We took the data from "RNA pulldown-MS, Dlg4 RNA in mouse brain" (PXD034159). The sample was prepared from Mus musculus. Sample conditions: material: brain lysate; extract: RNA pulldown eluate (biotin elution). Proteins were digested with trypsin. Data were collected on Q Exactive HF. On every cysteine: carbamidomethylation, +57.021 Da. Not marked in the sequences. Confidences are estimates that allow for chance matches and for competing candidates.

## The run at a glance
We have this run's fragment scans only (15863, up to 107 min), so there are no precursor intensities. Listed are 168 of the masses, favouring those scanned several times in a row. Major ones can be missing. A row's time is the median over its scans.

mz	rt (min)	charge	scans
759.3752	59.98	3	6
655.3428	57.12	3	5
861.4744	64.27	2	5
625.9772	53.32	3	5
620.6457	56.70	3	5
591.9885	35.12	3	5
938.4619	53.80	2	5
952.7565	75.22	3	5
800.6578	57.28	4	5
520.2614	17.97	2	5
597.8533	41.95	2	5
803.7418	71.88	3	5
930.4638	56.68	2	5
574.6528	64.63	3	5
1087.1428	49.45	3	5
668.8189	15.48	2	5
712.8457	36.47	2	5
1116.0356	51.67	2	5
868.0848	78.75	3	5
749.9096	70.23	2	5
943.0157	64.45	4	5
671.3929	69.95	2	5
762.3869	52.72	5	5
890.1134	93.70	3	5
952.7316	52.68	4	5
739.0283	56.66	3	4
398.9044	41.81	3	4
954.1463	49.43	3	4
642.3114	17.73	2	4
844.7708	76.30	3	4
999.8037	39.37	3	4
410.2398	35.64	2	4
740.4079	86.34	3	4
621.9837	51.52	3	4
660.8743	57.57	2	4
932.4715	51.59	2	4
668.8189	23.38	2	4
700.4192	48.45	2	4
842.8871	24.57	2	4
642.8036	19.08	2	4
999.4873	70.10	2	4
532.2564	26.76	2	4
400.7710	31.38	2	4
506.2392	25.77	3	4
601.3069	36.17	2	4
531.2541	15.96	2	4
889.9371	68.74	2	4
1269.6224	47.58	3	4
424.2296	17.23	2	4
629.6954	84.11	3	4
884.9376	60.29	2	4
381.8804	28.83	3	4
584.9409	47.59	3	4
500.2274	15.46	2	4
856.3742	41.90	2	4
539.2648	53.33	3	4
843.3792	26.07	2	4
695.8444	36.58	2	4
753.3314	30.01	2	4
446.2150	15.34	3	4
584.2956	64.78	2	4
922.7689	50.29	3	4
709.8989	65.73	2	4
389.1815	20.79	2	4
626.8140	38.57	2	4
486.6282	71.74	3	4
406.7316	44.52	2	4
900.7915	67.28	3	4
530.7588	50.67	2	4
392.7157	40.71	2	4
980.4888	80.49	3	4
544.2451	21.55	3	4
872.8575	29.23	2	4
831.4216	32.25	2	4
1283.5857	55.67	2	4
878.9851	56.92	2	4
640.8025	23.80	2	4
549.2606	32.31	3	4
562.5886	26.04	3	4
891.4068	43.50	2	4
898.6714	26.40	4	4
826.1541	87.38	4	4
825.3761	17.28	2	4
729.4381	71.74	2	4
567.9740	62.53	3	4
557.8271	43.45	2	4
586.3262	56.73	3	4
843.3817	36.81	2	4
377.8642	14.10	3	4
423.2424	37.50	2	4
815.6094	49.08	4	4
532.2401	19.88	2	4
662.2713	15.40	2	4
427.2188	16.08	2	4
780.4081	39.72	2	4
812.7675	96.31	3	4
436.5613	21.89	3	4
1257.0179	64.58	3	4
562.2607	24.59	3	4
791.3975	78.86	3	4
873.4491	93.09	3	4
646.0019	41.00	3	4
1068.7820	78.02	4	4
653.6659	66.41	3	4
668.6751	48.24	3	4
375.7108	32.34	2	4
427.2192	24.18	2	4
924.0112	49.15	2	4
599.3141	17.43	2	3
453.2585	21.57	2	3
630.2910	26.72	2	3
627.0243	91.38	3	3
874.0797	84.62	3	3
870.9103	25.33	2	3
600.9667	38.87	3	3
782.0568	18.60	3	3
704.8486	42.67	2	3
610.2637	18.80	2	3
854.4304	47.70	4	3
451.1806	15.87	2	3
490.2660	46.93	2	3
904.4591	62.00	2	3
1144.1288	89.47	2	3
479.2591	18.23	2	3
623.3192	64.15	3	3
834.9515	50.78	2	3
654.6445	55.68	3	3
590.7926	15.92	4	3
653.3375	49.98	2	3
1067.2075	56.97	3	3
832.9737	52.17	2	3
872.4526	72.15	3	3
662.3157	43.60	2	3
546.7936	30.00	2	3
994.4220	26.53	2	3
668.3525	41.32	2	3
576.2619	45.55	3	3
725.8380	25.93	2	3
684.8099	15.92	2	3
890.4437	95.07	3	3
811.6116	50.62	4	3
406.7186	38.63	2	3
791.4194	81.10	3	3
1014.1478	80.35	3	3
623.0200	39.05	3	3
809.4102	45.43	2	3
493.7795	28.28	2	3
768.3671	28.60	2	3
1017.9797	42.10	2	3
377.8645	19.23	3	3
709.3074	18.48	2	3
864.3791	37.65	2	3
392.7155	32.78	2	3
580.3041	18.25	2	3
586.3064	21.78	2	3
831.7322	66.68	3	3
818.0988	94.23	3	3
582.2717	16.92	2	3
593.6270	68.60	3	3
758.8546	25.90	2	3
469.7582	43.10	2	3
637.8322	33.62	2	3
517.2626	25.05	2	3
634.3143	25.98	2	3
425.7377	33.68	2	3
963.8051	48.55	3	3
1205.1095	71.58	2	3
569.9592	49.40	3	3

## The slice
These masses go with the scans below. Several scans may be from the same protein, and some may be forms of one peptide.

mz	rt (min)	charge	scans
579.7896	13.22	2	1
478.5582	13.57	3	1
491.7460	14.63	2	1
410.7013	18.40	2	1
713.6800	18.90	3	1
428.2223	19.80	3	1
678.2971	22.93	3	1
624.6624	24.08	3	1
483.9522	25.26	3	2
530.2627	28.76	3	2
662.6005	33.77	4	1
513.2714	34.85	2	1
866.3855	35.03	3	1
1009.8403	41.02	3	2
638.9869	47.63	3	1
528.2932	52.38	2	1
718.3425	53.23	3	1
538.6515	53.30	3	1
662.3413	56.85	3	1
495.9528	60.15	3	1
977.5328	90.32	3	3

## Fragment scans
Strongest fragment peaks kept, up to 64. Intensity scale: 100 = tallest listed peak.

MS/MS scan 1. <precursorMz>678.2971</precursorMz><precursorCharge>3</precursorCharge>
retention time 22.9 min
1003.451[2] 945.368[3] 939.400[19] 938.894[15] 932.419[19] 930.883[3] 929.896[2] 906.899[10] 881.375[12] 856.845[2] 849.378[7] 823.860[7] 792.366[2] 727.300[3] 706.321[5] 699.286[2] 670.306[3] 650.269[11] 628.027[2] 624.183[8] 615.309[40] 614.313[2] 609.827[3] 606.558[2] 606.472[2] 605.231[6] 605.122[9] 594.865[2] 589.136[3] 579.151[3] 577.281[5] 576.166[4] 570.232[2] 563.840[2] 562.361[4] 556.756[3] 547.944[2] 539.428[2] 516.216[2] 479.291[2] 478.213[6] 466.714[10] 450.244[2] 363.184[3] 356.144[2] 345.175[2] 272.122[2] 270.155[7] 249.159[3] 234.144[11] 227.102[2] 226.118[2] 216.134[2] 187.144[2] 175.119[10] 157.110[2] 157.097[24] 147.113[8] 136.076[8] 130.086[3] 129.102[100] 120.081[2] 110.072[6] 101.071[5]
First choice: GVDN(deam)GRAPDM(ox)APEEVDESK (fairly confident)
Annotation: 129.102 is a(2); 130.086 is y(1)-NH3; 147.113 is y(1); 157.097 is b(2); 216.134 is y(2)-H2O; 227.102 is PE internal; 234.144 is y(2); 272.122 is b(3); 345.175 is y(3)-H2O; 356.144 is PEE internal; 363.184 is y(3); 466.714 is y(8)^2; 478.213 is y(4); 577.281 is y(5); 706.321 is y(6); 823.860 is y(15)^2; 849.378 is y(16)-CH4SO^2; 881.375 is y(16)^2; 906.899 is y(17)-CH4SO^2; 929.896 is y(17)-H2O^2; 932.419 is y(8); 938.894 is y(17)^2; 939.400 is y(17)^2 13C; 1003.451 is y(9)

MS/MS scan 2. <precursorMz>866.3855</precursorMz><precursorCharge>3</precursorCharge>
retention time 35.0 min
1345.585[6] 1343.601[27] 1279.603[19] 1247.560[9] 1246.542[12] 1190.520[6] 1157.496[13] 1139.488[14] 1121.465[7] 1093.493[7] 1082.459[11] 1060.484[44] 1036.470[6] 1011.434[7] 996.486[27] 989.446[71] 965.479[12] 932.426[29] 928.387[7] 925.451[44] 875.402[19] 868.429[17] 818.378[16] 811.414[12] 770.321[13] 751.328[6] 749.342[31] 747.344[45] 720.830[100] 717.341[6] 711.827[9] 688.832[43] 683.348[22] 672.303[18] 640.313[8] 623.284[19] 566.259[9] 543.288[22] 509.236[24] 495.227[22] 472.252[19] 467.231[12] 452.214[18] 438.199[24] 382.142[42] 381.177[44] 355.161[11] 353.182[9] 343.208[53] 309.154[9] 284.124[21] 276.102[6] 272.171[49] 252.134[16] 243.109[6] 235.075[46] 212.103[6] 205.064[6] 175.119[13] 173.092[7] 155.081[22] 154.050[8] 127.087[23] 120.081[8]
First choice: SMFLQM(diox)GTTAGPPGEAGGGAGM(ox)AEAPR (tentative); or SM(diox)FLQMGTTAGPPGEAGGGAGM(ox)AEAPR (doubtful)
The fragments leave the site open.
Annotation (top candidate): 120.081 is imm(F); 127.087 is GP-CO internal; 155.081 is GP internal; 173.092 is TA internal; 175.119 is y(1); 205.064 is GM(ox) internal; 243.109 is AGGG internal; 252.134 is GPP internal; 272.171 is y(2); 276.102 is AGM(ox) internal; 284.124 is PGE internal; 309.154 is GPPG internal; 343.208 is y(3); 355.161 is PGEA internal; 381.177 is PPGE internal; 452.214 is PPGEA internal; 472.252 is y(4); 495.227 is y(11)^2; 509.236 is PPGEAG internal; 543.288 is y(5); 672.303 is y(15)^2; 683.348 is y(7)-CH4SO; 688.832 is y(16)-CH4SO^2; 711.827 is y(16)-H2O^2; 717.341 is y(17)-CH4SO^2; 720.830 is y(16)^2; 747.344 is y(7); 749.342 is y(17)^2; 770.321 is b(6); 818.378 is y(8); 868.429 is y(10)-CH4SO; 875.402 is y(9); 925.451 is y(11)-CH4SO; 928.387 is b(8); 932.426 is y(10); 989.446 is y(11); 996.486 is y(12)-CH4SO; 1011.434 is b(9)-H2O; 1060.484 is y(12); 1082.459 is b(10)-H2O; 1139.488 is b(11)-H2O; 1157.496 is b(11); 1246.542 is y(14); 1279.603 is y(15)-CH4SO; 1343.601 is y(15)

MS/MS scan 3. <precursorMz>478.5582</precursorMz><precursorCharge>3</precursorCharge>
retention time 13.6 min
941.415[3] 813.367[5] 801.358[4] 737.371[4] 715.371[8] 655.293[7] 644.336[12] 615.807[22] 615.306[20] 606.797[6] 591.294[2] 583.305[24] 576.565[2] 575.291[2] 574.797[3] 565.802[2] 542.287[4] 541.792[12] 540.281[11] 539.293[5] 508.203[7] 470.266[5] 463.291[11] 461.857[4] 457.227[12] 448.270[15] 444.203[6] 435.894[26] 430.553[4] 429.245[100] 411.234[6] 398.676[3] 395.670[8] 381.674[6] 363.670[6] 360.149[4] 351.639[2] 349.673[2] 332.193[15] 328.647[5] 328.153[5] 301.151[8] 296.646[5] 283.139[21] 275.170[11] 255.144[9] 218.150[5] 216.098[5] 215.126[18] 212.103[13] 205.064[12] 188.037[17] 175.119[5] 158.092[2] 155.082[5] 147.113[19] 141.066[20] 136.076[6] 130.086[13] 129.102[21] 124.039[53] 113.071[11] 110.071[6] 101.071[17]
First choice: GM(ox)M(ox)RPNASQPGGAK (confident)
Annotation: 101.071 is imm(Q); 129.102 is y(1)-H2O; 130.086 is y(1)-NH3; 141.066 is b(2)-CH4SO; 147.113 is y(1); 205.064 is b(2); 212.103 is PGG internal; 215.126 is y(5)^2; 218.150 is y(2); 275.170 is y(3); 283.139 is PNA internal; 332.193 is y(4); 349.673 is y(8)-NH3^2; 351.639 is b(6)-NH3^2; 360.149 is b(6)^2; 395.670 is b(7)^2; 429.245 is y(5); 444.203 is b(4)-CH4SO; 457.227 is precursor-CH4SO^3; 508.203 is b(4); 540.281 is y(6)-NH3; 541.792 is y(11)^2; 583.305 is y(12)-CH4SO^2; 606.797 is y(12)-NH3^2; 615.306 is y(12)^2; 615.807 is y(12)^2 13C; 644.336 is y(7); 655.293 is b(6)-CH4SO; 715.371 is y(8); 813.367 is b(8)-CH4SO

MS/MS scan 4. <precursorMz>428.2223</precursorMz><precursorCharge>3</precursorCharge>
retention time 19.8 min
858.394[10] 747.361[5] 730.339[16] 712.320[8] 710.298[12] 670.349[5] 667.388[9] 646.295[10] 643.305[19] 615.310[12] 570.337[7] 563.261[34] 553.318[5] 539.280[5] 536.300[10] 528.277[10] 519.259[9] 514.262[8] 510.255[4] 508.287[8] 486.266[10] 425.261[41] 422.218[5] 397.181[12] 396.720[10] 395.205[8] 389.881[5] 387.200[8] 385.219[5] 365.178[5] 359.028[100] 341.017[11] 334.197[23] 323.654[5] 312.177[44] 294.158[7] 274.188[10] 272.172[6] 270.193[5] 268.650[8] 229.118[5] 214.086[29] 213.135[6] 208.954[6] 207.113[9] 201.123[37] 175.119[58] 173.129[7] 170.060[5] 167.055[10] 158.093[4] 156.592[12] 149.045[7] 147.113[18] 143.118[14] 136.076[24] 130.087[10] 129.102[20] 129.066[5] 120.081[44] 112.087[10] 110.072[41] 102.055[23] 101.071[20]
First choice: DLREESQLHR (confident)
Annotation: 101.071 is imm(Q); 102.055 is imm(E); 110.072 is imm(H); 112.087 is imm(R-NH3); 156.592 is y(2)^2; 158.093 is y(1)-NH3; 175.119 is y(1); 201.123 is a(2); 213.135 is y(3)^2; 229.118 is b(2); 268.650 is y(4)-NH3^2; 312.177 is y(2); 385.219 is b(3); 389.881 is y(9)^3; 422.218 is precursor-H2O^3; 425.261 is y(3); 486.266 is a(4); 514.262 is b(4); 519.259 is y(8)-NH3^2; 528.277 is LREE internal; 553.318 is y(4); 615.310 is a(5); 643.305 is b(5); 712.320 is b(6)-H2O; 730.339 is b(6); 858.394 is b(7)

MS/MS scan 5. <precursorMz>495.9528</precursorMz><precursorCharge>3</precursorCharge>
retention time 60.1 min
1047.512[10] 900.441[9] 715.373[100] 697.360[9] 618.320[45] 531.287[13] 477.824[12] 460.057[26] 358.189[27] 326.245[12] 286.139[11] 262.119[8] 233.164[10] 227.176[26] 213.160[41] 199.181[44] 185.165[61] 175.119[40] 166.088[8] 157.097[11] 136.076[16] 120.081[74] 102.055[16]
First choice: VLIIFNAPSLQDR (confident)
Annotation: 120.081 is imm(F); 175.119 is y(1); 185.165 is a(2); 199.181 is LI-CO internal; 213.160 is b(2); 227.176 is LI internal; 262.119 is FN internal; 326.245 is b(3); 358.189 is y(6)^2; 531.287 is y(4); 618.320 is y(5); 697.360 is y(6)-H2O; 715.373 is y(6); 900.441 is y(8); 1047.512 is y(9)

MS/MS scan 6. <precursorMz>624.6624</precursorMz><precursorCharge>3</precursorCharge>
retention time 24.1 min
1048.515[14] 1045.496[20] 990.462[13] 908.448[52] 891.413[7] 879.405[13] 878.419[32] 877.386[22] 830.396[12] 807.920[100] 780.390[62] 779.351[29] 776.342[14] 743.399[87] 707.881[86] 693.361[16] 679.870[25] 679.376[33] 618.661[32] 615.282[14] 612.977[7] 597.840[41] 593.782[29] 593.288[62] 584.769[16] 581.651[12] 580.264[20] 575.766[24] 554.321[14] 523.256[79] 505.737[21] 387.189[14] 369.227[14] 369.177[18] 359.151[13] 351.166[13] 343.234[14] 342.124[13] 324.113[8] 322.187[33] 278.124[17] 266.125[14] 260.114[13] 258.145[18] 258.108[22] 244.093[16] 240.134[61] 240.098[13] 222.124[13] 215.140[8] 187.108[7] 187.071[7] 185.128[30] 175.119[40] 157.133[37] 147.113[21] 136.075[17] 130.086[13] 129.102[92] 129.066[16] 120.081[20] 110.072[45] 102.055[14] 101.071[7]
First choice: EKEAGYSAAVGVGQRPPR (fairly confident)
Annotation: 101.071 is imm(Q); 102.055 is a(1); 129.066 is AG internal; 136.075 is imm(Y); 175.119 is y(1); 240.098 is EAG-H2O internal; 240.134 is b(2)-H2O; 258.108 is EAG internal; 258.145 is b(2); 369.177 is b(3)-H2O; 369.227 is y(3); 387.189 is b(3); 523.256 is b(11)-H2O^2; 554.321 is y(11)^2; 581.651 is y(17)^3; 597.840 is y(12)^2; 618.661 is precursor-H2O^3; 679.376 is y(13)^2; 707.881 is y(14)^2; 743.399 is y(15)^2; 807.920 is y(16)^2; 1045.496 is b(11)-H2O

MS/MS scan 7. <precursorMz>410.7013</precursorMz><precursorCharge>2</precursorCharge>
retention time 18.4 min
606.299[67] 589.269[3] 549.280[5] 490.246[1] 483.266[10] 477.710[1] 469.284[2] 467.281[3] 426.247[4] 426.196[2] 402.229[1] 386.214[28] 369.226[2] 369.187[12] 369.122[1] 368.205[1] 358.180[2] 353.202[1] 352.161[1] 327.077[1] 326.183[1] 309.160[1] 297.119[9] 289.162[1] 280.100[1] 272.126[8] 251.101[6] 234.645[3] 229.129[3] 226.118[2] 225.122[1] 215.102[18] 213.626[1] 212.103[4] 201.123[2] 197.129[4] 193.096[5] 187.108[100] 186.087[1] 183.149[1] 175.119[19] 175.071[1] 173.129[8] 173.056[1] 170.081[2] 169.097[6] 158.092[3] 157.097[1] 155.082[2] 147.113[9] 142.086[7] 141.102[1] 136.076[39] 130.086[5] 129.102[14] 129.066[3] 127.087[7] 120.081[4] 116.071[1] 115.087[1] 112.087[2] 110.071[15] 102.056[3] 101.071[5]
First choice: DVGYPNR (confident)
Annotation: 112.087 is imm(R-NH3); 129.102 is VG-CO internal; 136.076 is imm(Y); 157.097 is VG internal; 158.092 is y(1)-NH3; 175.119 is y(1); 187.108 is a(2); 212.103 is PN internal; 215.102 is b(2); 272.126 is b(3); 289.162 is y(2); 368.205 is y(3)-H2O; 369.187 is y(3)-NH3; 386.214 is y(3); 549.280 is y(4); 589.269 is y(5)-NH3; 606.299 is y(5)

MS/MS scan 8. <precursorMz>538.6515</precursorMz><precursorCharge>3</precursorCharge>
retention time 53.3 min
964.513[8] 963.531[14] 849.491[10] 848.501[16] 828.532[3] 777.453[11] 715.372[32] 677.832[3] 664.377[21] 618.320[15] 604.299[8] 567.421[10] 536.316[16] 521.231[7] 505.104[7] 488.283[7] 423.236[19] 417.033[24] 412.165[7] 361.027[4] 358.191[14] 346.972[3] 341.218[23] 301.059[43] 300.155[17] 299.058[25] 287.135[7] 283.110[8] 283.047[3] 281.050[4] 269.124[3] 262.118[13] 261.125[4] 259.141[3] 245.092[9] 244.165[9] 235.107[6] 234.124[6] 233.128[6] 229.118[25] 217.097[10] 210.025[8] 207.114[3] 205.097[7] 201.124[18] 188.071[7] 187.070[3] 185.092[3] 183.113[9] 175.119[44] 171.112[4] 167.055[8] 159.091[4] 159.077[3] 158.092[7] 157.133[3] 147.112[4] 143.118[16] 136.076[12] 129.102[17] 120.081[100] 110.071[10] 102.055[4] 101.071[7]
Compared with scan 5, this peptide measures about 128.10 Da heavier. Recurring here: that scan's y(1), y(5), y(6) and y(6)^2.
First choice: KVLIIFNAPSLQDR (fairly confident)
Annotation: 101.071 is imm(Q); 120.081 is imm(F); 158.092 is y(1)-NH3; 175.119 is y(1); 358.191 is y(6)^2; 488.283 is IIFN internal; 567.421 is b(5); 618.320 is y(5); 715.372 is y(6); 828.532 is b(7)

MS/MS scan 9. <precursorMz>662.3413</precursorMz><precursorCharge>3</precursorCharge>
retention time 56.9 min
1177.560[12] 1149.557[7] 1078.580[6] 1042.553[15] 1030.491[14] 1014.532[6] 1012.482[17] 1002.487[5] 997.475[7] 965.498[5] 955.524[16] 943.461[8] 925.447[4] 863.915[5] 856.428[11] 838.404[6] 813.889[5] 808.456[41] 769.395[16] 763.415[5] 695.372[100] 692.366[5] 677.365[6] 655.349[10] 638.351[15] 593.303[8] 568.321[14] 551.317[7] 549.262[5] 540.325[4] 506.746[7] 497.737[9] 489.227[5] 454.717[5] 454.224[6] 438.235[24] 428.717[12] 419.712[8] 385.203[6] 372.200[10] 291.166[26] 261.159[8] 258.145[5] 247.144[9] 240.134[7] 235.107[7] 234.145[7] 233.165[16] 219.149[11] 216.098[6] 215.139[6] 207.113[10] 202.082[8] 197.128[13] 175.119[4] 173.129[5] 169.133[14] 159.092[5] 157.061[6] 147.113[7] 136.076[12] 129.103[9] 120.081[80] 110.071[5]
First choice: SQRPVSNSSSFLGSLFGSK (confident)
Annotation: 120.081 is imm(F); 129.103 is y(1)-H2O; 147.113 is y(1); 169.133 is PV-CO internal; 197.128 is PV internal; 202.082 is SN internal; 207.113 is SF-CO internal; 216.098 is b(2); 233.165 is FL-CO internal; 234.145 is y(2); 235.107 is SF internal; 240.134 is LGS-H2O internal; 258.145 is LGS internal; 261.159 is FL internal; 291.166 is y(3); 372.200 is b(3); 385.203 is b(7)^2; 419.712 is b(8)-H2O^2; 428.717 is b(8)^2; 438.235 is y(4); 506.746 is b(10)-H2O^2; 540.325 is a(5); 551.317 is y(5); 568.321 is b(5); 638.351 is y(6); 655.349 is b(6); 677.365 is y(7)-H2O; 695.372 is y(7); 769.395 is b(7); 808.456 is y(8); 856.428 is b(8); 925.447 is b(9)-H2O; 943.461 is b(9); 955.524 is y(9); 1012.482 is b(10)-H2O; 1030.491 is b(10); 1042.553 is y(10); 1149.557 is a(11); 1177.560 is b(11)

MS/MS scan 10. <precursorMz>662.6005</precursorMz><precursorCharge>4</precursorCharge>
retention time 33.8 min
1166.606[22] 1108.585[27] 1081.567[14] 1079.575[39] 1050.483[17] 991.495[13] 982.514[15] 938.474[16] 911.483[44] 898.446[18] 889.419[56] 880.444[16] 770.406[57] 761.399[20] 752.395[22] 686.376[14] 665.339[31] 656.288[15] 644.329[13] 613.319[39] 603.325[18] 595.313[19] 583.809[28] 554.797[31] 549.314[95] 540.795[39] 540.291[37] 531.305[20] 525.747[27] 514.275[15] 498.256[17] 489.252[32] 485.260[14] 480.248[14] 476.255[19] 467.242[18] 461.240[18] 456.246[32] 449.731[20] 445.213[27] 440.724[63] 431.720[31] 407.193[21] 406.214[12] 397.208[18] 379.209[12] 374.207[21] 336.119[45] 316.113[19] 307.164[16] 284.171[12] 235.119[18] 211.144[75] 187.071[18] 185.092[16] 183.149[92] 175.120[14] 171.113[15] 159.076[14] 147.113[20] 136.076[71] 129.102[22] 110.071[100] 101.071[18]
First choice: HPLHQPTSPLPLYSPAPQHPPAHK (confident)
Annotation: 101.071 is imm(Q); 110.071 is imm(H); 129.102 is y(1)-H2O; 136.076 is imm(Y); 147.113 is y(1); 183.149 is PL-CO internal; 185.092 is SP internal; 211.144 is PL internal; 235.119 is b(2); 284.171 is y(2); 307.164 is b(5)^2; 374.207 is PLY internal; 379.209 is LHQ internal; 397.208 is b(7)-H2O^2; 406.214 is b(7)^2; 440.724 is b(8)-H2O^2; 449.731 is b(8)^2; 456.246 is y(8)^2; 461.240 is PLYS internal; 485.260 is b(4); 489.252 is b(9)-H2O^2; 498.256 is b(9)^2; 540.291 is y(10)^2; 540.795 is y(10)^2 13C; 549.314 is y(5); 554.797 is b(10)^2; 583.809 is y(11)^2; 595.313 is b(5)-H2O; 603.325 is b(11)^2; 613.319 is b(5); 665.339 is y(12)^2; 686.376 is y(6); 761.399 is y(14)-H2O^2; 770.406 is y(14)^2; 880.444 is b(8)-H2O; 898.446 is b(8); 911.483 is y(8); 982.514 is y(9); 1079.575 is y(10); 1108.585 is b(10); 1166.606 is y(11)

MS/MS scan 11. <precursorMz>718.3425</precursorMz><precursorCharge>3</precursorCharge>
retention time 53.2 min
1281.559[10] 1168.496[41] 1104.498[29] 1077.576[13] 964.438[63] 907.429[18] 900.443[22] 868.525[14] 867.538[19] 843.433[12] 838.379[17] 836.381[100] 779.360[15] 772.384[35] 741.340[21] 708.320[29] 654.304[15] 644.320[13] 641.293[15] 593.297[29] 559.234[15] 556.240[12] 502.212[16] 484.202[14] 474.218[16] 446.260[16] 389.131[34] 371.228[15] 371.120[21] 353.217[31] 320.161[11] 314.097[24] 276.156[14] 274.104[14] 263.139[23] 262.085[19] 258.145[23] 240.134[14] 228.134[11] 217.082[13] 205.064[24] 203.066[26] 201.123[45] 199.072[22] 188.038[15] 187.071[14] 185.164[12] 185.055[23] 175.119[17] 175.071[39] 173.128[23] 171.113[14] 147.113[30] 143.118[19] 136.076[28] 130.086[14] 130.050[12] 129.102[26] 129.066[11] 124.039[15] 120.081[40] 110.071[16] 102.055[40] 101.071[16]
First choice: DSEGLGISIIGM(ox)GAGADM(ox)GLEK (confident)
Annotation: 101.071 is GA-CO internal; 102.055 is imm(E); 129.066 is GA internal; 129.102 is y(1)-H2O; 130.086 is y(1)-NH3; 143.118 is GL-CO internal; 147.113 is y(1); 171.113 is GL internal; 173.128 is IS-CO internal; 175.071 is a(2); 185.055 is b(2)-H2O; 187.071 is EG internal; 199.072 is SE-H2O internal; 201.123 is IS internal; 203.066 is b(2); 205.064 is GM(ox) internal; 217.082 is SE internal; 228.134 is GLG internal; 258.145 is y(2)-H2O; 262.085 is GM(ox)G internal; 274.104 is SEG internal; 276.156 is y(2); 314.097 is b(3)-H2O; 371.120 is b(4)-H2O; 371.228 is y(3)-H2O; 389.131 is b(4); 446.260 is y(4); 474.218 is a(5); 484.202 is b(5)-H2O; 502.212 is b(5); 556.240 is y(11)^2; 559.234 is b(6); 593.297 is y(5); 641.293 is y(13)^2; 644.320 is y(6)-CH4SO; 654.304 is b(7)-H2O; 708.320 is y(6); 772.384 is y(8)-CH4SO; 779.360 is y(7); 836.381 is y(8); 900.443 is y(10)-CH4SO; 907.429 is y(9); 964.438 is y(10); 1104.498 is y(12)-CH4SO; 1168.496 is y(12)

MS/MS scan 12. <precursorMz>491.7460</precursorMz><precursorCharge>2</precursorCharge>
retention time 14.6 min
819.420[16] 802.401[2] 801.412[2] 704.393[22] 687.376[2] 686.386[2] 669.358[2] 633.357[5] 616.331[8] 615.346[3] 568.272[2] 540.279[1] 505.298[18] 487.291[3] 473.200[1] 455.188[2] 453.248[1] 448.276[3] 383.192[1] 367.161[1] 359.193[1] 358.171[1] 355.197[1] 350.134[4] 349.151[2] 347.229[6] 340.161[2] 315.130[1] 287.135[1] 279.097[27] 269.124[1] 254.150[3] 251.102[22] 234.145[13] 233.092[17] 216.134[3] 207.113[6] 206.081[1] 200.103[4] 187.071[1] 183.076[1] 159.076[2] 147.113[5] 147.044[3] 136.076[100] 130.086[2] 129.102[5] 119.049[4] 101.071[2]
First choice: no confident match

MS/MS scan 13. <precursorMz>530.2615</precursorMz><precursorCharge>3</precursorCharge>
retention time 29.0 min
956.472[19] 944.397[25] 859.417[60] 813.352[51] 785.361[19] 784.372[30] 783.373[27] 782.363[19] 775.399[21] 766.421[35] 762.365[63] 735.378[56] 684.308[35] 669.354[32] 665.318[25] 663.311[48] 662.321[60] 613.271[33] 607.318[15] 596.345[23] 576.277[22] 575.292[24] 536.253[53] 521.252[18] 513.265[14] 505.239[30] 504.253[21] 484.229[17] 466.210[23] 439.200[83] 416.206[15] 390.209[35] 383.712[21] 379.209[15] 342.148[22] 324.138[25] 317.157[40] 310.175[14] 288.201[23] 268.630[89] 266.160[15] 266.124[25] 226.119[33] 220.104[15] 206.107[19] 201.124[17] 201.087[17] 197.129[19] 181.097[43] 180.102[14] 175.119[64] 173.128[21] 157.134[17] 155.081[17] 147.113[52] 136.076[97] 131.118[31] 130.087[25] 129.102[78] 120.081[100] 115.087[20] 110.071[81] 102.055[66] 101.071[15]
First choice: M(ox)PPPPPPPPPEEYK (confident)
Annotation: 102.055 is imm(E); 129.102 is y(1)-H2O; 130.087 is y(1)-NH3; 136.076 is imm(Y); 147.113 is y(1); 181.097 is b(2)-CH4SO; 310.175 is y(2); 324.138 is b(3)-H2O; 342.148 is b(3); 439.200 is b(4); 536.253 is b(5); 665.318 is y(5); 762.365 is y(6); 859.417 is y(7); 956.472 is y(8)

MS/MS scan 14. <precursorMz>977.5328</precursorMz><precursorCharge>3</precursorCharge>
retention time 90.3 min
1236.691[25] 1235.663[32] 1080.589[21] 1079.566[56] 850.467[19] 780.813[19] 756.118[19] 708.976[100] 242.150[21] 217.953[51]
First choice: IQVNDLLVEVDGTSLVGVTQSFAASVLR (tentative)
Annotation: 242.150 is b(2); 850.467 is y(8); 1079.566 is y(10); 1235.663 is y(12)

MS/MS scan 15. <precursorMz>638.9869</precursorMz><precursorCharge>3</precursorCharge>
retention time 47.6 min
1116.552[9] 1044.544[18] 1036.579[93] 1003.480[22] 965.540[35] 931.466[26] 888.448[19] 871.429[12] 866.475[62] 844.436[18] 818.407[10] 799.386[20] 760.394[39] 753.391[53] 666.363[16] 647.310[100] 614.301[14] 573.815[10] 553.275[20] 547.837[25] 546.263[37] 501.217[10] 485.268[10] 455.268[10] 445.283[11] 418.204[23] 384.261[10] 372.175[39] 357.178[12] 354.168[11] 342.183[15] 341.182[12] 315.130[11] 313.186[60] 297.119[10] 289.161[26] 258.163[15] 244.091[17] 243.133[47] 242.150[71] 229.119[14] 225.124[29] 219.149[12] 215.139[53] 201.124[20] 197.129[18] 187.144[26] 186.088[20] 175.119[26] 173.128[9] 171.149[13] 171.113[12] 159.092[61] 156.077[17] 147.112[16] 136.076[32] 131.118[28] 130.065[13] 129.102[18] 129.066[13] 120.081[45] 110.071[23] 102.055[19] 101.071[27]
First choice: IEELEGQLDQLTQENR (confident)
Annotation: 101.071 is imm(Q); 102.055 is imm(E); 175.119 is y(1); 215.139 is a(2); 225.124 is b(2)-H2O; 243.133 is b(2); 289.161 is y(2); 297.119 is EGQ-H2O internal; 315.130 is EGQ internal; 354.168 is b(3)-H2O; 357.178 is QLD internal; 372.175 is b(3); 418.204 is y(3); 501.217 is EELE internal; 546.263 is y(4); 614.301 is b(5); 647.310 is y(5); 760.394 is y(6); 799.386 is b(7); 871.429 is y(7)-NH3; 888.448 is y(7); 1003.480 is y(8); 1116.552 is y(9)

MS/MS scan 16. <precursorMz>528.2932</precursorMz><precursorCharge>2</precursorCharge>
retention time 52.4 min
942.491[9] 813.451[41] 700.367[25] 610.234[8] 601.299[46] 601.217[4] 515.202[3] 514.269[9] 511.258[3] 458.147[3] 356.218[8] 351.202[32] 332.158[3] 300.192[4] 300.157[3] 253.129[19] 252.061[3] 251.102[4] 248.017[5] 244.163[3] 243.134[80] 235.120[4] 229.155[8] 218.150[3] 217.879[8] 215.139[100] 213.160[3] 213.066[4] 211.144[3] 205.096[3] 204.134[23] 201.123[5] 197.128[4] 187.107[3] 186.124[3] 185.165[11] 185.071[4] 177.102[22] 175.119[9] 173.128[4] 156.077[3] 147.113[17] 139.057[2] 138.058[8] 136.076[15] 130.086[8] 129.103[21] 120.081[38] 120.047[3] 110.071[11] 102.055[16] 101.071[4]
First choice: LELVSYFGK (confident)
Annotation: 102.055 is imm(E); 120.081 is imm(F); 129.103 is y(1)-H2O; 130.086 is y(1)-NH3; 136.076 is imm(Y); 147.113 is y(1); 177.102 is FG-CO internal; 185.165 is LV-CO internal; 186.124 is y(2)-H2O; 187.107 is y(2)-NH3; 204.134 is y(2); 205.096 is FG internal; 213.160 is LV internal; 215.139 is a(2); 243.134 is b(2); 251.102 is SY internal; 300.192 is LVS internal; 351.202 is y(3); 356.218 is b(3); 514.269 is y(4); 601.299 is y(5); 700.367 is y(6); 813.451 is y(7); 942.491 is y(8)

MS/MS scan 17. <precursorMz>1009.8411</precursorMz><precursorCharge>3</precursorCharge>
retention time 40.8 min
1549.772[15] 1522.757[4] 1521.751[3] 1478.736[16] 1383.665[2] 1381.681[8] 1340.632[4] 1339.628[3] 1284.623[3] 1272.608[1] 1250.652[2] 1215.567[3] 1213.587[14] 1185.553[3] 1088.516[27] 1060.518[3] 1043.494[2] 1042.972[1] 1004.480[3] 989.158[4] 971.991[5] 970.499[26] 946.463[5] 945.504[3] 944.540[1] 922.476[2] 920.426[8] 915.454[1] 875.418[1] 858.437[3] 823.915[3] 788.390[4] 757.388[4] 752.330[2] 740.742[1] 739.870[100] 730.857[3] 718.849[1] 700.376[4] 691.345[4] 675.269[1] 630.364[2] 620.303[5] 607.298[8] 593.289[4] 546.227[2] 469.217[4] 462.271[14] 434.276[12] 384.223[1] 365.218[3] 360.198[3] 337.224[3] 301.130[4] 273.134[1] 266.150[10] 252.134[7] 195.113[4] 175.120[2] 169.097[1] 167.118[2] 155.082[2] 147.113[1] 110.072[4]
First choice: HYPAPEGPAPAPPGPLPPAPNSGTGPSGVAGGR (confident)
Annotation: 110.072 is imm(H); 155.082 is GP internal; 167.118 is PP-CO internal; 169.097 is PA internal; 175.120 is y(1); 195.113 is PP internal; 252.134 is PPG internal; 266.150 is PAP internal; 273.134 is a(2); 301.130 is b(2); 360.198 is y(4); 365.218 is PGPL internal; 462.271 is PPGPL internal; 469.217 is b(4); 593.289 is b(12)^2; 607.298 is y(14)^2; 691.345 is y(16)^2; 700.376 is y(8); 718.849 is b(15)^2; 730.857 is y(17)-H2O^2; 739.870 is y(17)^2; 752.330 is b(7); 757.388 is y(9); 823.915 is b(17)^2; 858.437 is y(10); 915.454 is y(11); 920.426 is b(9); 970.499 is y(22)^2; 1060.518 is a(11); 1088.516 is b(11); 1185.553 is b(12); 1213.587 is y(14); 1284.623 is y(15); 1339.628 is b(14); 1340.632 is b(14) 13C; 1381.681 is y(16); 1478.736 is y(17); 1549.772 is b(16)

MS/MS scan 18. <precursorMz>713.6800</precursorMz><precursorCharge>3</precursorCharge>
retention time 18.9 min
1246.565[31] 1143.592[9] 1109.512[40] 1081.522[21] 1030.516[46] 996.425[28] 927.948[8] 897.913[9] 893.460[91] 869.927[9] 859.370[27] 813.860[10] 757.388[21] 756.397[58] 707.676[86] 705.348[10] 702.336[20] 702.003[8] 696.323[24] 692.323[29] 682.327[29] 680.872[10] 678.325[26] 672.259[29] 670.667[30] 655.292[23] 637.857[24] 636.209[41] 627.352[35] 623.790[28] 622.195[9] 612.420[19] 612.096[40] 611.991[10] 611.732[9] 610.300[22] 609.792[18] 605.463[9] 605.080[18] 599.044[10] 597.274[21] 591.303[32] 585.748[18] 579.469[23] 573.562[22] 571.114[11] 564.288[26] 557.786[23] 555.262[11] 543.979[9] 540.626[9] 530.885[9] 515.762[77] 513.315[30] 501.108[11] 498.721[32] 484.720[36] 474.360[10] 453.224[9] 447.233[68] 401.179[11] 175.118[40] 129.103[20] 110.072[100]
First choice: ERDVAQCHLHHENPALGR (confident)
Annotation: 110.072 is imm(H); 175.118 is y(1); 401.179 is b(3); 447.233 is y(8)^2; 498.721 is b(8)^2; 513.315 is y(5); 515.762 is y(9)^2; 555.262 is b(9)^2; 623.790 is b(10)^2; 627.352 is y(6); 670.667 is y(17)^3; 682.327 is b(6)-NH3; 692.323 is b(11)^2; 707.676 is precursor-H2O^3; 756.397 is y(7); 813.860 is b(13)^2; 859.370 is b(7); 869.927 is y(15)^2; 893.460 is y(8); 897.913 is b(15)^2; 996.425 is b(8); 1030.516 is y(9); 1081.522 is a(9); 1109.512 is b(9); 1143.592 is y(10); 1246.565 is b(10)

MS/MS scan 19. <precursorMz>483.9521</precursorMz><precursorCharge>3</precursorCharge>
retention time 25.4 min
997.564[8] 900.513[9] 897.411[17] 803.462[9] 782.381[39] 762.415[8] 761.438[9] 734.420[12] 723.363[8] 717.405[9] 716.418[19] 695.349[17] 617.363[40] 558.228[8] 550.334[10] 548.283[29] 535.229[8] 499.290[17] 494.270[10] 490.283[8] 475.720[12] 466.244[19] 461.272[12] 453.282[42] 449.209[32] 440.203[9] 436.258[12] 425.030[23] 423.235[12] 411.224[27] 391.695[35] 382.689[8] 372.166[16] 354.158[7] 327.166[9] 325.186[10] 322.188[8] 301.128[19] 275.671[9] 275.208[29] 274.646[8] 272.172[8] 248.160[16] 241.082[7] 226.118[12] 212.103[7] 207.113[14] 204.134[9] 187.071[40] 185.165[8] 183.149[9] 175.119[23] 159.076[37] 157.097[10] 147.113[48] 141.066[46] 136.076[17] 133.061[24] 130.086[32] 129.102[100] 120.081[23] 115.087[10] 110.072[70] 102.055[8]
First choice: KNPLPPSVGVADKK (confident)
Annotation: 129.102 is y(1)-H2O; 130.086 is y(1)-NH3; 147.113 is y(1); 226.118 is b(2)-NH3; 275.208 is y(2); 275.671 is b(5)^2; 322.188 is b(3)-H2O; 325.186 is NPL internal; 436.258 is b(4)-NH3; 453.282 is b(4); 461.272 is y(4); 490.283 is y(10)-H2O^2; 499.290 is y(10)^2; 550.334 is b(5); 617.363 is y(6); 734.420 is b(7); 803.462 is y(8); 900.513 is y(9); 997.564 is y(10)

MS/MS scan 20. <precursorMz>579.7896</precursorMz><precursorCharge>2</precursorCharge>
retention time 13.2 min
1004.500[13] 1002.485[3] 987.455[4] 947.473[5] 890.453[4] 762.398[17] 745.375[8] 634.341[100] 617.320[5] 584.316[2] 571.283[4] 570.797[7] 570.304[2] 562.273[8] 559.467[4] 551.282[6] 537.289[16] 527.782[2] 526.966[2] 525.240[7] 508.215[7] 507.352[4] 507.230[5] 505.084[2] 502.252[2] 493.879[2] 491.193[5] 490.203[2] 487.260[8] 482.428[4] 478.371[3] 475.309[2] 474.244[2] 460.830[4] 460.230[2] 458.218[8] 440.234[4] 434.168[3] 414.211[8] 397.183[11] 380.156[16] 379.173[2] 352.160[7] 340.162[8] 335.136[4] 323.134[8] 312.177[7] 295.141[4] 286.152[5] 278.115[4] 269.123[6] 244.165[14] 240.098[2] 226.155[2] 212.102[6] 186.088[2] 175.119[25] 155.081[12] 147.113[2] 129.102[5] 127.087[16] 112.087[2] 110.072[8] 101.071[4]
First choice: GPGGQQPPQHR (confident)
Annotation: 101.071 is imm(Q); 110.072 is imm(H); 112.087 is imm(R-NH3); 127.087 is a(2); 155.081 is b(2); 175.119 is y(1); 186.088 is GQ internal; 212.102 is b(3); 269.123 is b(4); 312.177 is y(2); 340.162 is PGGQ internal; 379.173 is b(5)-H2O; 380.156 is b(5)-NH3; 397.183 is b(5); 440.234 is y(3); 460.230 is PPQH internal; 474.244 is y(8)^2; 507.230 is b(6)-H2O; 508.215 is b(6)-NH3; 525.240 is b(6); 537.289 is y(4); 551.282 is y(10)^2; 571.283 is precursor-NH3^2; 617.320 is y(5)-NH3; 634.341 is y(5); 745.375 is y(6)-NH3; 762.398 is y(6); 890.453 is y(7); 947.473 is y(8); 1004.500 is y(9)

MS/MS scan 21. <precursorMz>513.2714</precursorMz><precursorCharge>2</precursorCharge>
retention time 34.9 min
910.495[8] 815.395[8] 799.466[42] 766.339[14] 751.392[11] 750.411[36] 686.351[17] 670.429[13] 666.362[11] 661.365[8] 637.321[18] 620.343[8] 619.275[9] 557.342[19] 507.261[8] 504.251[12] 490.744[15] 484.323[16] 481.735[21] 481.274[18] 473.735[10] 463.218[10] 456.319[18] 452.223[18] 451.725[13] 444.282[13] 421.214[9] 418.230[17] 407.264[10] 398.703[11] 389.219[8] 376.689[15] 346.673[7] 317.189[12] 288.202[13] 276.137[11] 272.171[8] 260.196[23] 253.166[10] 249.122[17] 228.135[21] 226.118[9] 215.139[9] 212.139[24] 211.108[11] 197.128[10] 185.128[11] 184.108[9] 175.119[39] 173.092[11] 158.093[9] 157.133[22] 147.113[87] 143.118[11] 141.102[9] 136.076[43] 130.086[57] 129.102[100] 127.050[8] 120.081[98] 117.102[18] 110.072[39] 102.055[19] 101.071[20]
First choice: M(ox)KLDDFIK (confident)
Annotation: 120.081 is imm(F); 129.102 is y(1)-H2O; 130.086 is y(1)-NH3; 147.113 is y(1); 212.139 is b(2)-CH4SO; 260.196 is y(2); 276.137 is b(2); 389.219 is b(3); 407.264 is y(3); 481.274 is precursor-CH4SO^2; 504.251 is b(4); 619.275 is b(5); 637.321 is y(5); 750.411 is y(6); 766.339 is b(6)

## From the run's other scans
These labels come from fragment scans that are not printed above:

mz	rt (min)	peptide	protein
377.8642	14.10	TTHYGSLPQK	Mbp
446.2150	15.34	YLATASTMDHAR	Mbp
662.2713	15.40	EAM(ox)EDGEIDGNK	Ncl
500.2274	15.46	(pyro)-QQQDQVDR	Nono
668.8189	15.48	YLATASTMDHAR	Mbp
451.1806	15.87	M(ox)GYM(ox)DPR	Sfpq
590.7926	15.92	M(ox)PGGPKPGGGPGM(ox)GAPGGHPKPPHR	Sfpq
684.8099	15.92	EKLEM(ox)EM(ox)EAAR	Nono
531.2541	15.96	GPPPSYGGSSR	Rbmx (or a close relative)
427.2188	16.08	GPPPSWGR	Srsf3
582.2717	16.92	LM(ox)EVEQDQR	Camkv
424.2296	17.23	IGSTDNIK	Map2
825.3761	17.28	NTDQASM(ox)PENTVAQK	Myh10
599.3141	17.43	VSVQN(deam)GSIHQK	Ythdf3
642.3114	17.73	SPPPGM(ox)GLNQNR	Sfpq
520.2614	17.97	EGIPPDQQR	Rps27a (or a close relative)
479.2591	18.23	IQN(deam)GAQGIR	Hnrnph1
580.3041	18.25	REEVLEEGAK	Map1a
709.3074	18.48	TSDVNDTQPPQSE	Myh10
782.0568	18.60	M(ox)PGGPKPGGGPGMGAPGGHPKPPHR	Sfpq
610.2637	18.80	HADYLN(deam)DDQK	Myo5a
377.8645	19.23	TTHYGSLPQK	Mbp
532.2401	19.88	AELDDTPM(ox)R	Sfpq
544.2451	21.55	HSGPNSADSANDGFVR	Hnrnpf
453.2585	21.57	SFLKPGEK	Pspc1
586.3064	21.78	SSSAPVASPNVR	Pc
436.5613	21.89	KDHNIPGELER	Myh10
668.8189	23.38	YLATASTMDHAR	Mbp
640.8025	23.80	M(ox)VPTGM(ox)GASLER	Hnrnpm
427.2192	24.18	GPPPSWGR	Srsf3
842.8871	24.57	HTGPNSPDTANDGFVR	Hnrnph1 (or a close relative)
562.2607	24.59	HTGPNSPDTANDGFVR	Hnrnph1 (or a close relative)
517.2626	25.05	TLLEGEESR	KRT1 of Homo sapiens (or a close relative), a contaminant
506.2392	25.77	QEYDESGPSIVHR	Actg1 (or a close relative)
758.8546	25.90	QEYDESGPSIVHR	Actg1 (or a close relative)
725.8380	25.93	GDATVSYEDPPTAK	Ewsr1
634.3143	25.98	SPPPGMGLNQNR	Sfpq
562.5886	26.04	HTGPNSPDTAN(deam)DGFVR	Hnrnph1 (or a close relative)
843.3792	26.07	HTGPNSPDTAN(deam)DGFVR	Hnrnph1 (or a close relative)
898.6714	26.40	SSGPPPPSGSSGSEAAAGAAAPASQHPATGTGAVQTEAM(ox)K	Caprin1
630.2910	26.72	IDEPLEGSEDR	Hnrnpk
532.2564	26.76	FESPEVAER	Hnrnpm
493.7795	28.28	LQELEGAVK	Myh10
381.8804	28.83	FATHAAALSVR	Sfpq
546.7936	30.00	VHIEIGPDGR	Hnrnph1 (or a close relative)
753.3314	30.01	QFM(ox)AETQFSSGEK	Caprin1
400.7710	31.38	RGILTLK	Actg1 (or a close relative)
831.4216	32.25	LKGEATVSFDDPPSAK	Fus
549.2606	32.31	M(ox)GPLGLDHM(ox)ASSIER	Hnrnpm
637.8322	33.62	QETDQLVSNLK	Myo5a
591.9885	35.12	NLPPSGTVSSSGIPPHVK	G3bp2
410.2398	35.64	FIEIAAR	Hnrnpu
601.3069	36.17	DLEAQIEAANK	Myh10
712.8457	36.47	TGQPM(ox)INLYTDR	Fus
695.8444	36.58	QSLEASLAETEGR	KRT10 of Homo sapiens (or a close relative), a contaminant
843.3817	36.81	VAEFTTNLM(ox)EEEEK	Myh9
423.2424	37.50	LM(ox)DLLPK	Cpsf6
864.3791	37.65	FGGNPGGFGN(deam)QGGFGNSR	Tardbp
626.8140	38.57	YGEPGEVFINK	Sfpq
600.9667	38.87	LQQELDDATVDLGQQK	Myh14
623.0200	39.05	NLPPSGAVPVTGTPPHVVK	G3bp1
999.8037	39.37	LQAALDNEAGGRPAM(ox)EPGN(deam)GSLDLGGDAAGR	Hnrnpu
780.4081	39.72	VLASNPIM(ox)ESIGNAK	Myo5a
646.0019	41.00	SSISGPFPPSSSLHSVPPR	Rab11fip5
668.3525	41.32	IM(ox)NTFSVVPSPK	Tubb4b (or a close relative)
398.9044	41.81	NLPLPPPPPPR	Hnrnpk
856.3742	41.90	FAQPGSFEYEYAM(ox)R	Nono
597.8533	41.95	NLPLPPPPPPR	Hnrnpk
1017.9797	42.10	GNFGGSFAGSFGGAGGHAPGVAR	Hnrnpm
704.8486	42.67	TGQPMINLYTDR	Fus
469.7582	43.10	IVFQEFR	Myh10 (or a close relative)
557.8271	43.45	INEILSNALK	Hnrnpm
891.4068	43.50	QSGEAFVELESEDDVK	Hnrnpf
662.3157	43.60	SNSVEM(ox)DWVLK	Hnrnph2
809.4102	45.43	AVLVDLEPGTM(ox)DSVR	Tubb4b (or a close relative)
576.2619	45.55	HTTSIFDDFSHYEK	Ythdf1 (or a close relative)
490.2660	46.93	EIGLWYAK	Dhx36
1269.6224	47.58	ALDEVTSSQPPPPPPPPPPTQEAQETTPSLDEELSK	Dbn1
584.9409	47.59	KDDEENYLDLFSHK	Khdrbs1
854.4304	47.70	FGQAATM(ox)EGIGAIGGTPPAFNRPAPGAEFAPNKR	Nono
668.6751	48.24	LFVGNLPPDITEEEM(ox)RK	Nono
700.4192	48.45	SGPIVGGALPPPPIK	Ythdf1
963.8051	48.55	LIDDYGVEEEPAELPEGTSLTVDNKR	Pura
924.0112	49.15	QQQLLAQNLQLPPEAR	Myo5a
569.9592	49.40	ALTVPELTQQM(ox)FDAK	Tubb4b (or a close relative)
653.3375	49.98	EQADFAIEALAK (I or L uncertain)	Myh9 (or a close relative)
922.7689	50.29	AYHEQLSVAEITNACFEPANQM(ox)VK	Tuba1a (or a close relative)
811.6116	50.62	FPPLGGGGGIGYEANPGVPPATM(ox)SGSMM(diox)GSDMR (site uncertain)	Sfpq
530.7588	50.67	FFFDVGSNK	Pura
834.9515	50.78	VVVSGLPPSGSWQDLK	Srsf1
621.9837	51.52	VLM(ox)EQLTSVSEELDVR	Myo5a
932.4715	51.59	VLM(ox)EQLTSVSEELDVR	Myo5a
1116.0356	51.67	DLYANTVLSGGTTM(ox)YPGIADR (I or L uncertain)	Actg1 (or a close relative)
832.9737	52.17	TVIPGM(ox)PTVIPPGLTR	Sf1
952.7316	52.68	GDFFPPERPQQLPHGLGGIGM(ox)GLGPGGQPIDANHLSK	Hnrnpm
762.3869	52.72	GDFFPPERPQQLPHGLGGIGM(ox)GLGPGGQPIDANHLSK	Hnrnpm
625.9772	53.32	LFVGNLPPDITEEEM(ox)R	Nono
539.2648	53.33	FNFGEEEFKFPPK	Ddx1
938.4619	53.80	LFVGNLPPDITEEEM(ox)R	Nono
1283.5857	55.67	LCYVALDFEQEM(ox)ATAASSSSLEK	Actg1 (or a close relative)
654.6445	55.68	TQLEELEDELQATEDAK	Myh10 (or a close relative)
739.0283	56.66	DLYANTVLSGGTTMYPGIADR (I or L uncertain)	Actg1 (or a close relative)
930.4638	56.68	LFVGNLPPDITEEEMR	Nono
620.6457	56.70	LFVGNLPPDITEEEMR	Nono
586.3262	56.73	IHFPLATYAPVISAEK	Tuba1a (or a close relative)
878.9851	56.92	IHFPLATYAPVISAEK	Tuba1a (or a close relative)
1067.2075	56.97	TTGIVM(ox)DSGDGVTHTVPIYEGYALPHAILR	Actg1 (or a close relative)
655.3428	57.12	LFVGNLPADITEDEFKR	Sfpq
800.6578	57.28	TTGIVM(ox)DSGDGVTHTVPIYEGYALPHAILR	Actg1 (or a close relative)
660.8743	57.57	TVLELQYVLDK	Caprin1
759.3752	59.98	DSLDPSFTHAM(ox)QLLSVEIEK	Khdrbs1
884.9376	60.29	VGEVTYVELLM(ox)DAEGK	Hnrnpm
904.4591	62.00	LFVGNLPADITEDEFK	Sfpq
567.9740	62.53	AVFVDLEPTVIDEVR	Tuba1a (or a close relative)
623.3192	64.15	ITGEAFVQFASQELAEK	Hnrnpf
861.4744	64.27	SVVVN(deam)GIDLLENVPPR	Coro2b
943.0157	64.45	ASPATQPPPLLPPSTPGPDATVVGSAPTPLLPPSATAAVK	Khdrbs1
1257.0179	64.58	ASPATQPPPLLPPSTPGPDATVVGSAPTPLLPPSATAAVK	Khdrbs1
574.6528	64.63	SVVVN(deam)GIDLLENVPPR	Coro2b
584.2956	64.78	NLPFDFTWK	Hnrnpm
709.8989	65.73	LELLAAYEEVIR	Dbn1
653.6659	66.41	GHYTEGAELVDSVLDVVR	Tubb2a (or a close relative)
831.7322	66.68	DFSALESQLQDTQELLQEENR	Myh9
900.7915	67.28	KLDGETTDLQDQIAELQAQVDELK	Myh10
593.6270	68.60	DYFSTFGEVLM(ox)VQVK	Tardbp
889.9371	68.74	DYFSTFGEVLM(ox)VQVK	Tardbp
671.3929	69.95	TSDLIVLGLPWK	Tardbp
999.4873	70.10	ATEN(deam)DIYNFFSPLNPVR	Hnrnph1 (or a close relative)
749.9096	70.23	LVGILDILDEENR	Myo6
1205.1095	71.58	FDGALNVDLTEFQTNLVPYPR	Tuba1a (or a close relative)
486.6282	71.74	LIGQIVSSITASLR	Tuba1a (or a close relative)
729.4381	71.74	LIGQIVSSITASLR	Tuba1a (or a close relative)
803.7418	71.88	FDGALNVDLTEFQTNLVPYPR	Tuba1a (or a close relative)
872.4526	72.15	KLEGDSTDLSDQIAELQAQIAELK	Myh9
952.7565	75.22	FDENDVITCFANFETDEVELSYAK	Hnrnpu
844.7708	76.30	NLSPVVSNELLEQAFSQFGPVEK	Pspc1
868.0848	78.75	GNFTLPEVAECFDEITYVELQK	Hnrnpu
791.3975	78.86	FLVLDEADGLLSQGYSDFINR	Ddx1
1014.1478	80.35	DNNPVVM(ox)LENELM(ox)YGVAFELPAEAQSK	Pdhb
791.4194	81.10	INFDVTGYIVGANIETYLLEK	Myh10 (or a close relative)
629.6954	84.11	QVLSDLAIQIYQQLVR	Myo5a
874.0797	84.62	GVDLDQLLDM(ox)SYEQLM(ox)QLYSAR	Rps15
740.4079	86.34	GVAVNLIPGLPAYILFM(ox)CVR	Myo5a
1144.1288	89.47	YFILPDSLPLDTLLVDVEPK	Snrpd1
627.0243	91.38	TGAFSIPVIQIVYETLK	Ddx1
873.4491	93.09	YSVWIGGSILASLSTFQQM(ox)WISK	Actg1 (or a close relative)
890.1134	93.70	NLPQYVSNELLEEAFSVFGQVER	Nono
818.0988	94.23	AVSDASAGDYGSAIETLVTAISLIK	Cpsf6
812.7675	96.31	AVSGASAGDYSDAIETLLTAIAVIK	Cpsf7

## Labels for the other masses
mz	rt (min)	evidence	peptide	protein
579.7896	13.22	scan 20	GPGGQQPPQHR	Ppp1r9b
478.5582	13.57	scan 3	GM(ox)M(ox)RPNASQPGGAK	Iqsec2
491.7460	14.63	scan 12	not assigned	-
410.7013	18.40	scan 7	DVGYPNR	Iqsec2
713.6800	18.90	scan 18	ERDVAQCHLHHENPALGR	Iqsec2
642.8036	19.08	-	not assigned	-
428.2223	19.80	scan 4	DLREESQLHR	Iqsec2
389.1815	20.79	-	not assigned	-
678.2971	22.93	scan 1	GVDN(deam)GRAPDM(ox)APEEVDESK	Ppp1r9b
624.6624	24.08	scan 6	EKEAGYSAAVGVGQRPPR	Iqsec2
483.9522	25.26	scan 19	KNPLPPSVGVADKK	Serbp1
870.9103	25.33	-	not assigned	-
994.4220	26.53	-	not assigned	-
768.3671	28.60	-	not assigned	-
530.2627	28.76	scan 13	M(ox)PPPPPPPPPEEYK	Iqsec2
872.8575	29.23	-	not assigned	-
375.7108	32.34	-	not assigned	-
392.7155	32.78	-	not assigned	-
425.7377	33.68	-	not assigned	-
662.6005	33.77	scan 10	HPLHQPTSPLPLYSPAPQHPPAHK	Iqsec2
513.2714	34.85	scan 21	M(ox)KLDDFIK	Iqsec2
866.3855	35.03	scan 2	SMFLQM(diox)GTTAGPPGEAGGGAGM(ox)AEAPR (site uncertain)	Ppp1r9b
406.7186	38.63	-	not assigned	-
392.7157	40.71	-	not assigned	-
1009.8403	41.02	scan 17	HYPAPEGPAPAPPGPLPPAPNSGTGPSGVAGGR	Iqsec2
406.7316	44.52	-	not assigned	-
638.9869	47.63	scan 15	IEELEGQLDQLTQENR	Iqsec2
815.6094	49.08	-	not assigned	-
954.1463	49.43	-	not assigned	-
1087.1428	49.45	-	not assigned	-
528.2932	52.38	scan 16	LELVSYFGK	Cnp
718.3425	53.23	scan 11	DSEGLGISIIGM(ox)GAGADM(ox)GLEK	Ppp1r9b
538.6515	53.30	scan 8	KVLIIFNAPSLQDR	Iqsec2
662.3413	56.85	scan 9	SQRPVSNSSSFLGSLFGSK	Iqsec2
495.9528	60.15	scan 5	VLIIFNAPSLQDR	Iqsec2
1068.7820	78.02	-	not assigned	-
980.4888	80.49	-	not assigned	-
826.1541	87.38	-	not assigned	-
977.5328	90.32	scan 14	IQVNDLLVEVDGTSLVGVTQSFAASVLR (uncertain)	Ppp1r9b, if the peptide is right
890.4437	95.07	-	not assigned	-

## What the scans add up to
- Scans 1, 2, 11 and 20: 4 peptides of Neurabin-2 (Ppp1r9b, Q6R891). These scans cover residues 59-85, 271-281, 365-383 and 502-523 of its 817 residues. Scan 14 may belong here too.
- Scans 3, 4, 5, 6, 7, 8, 9, 10, 13, 15, 17, 18 and 21: 13 peptides of IQ motif and SEC7 domain-containing protein 2 (Iqsec2, Q5DU25). These scans cover residues 44-69, 113-119, 151-168, 183-200, 637-669, 896-903, 1046-1059, 1090-1103, 1170-1202 and 1349-1372 of its 1478 residues.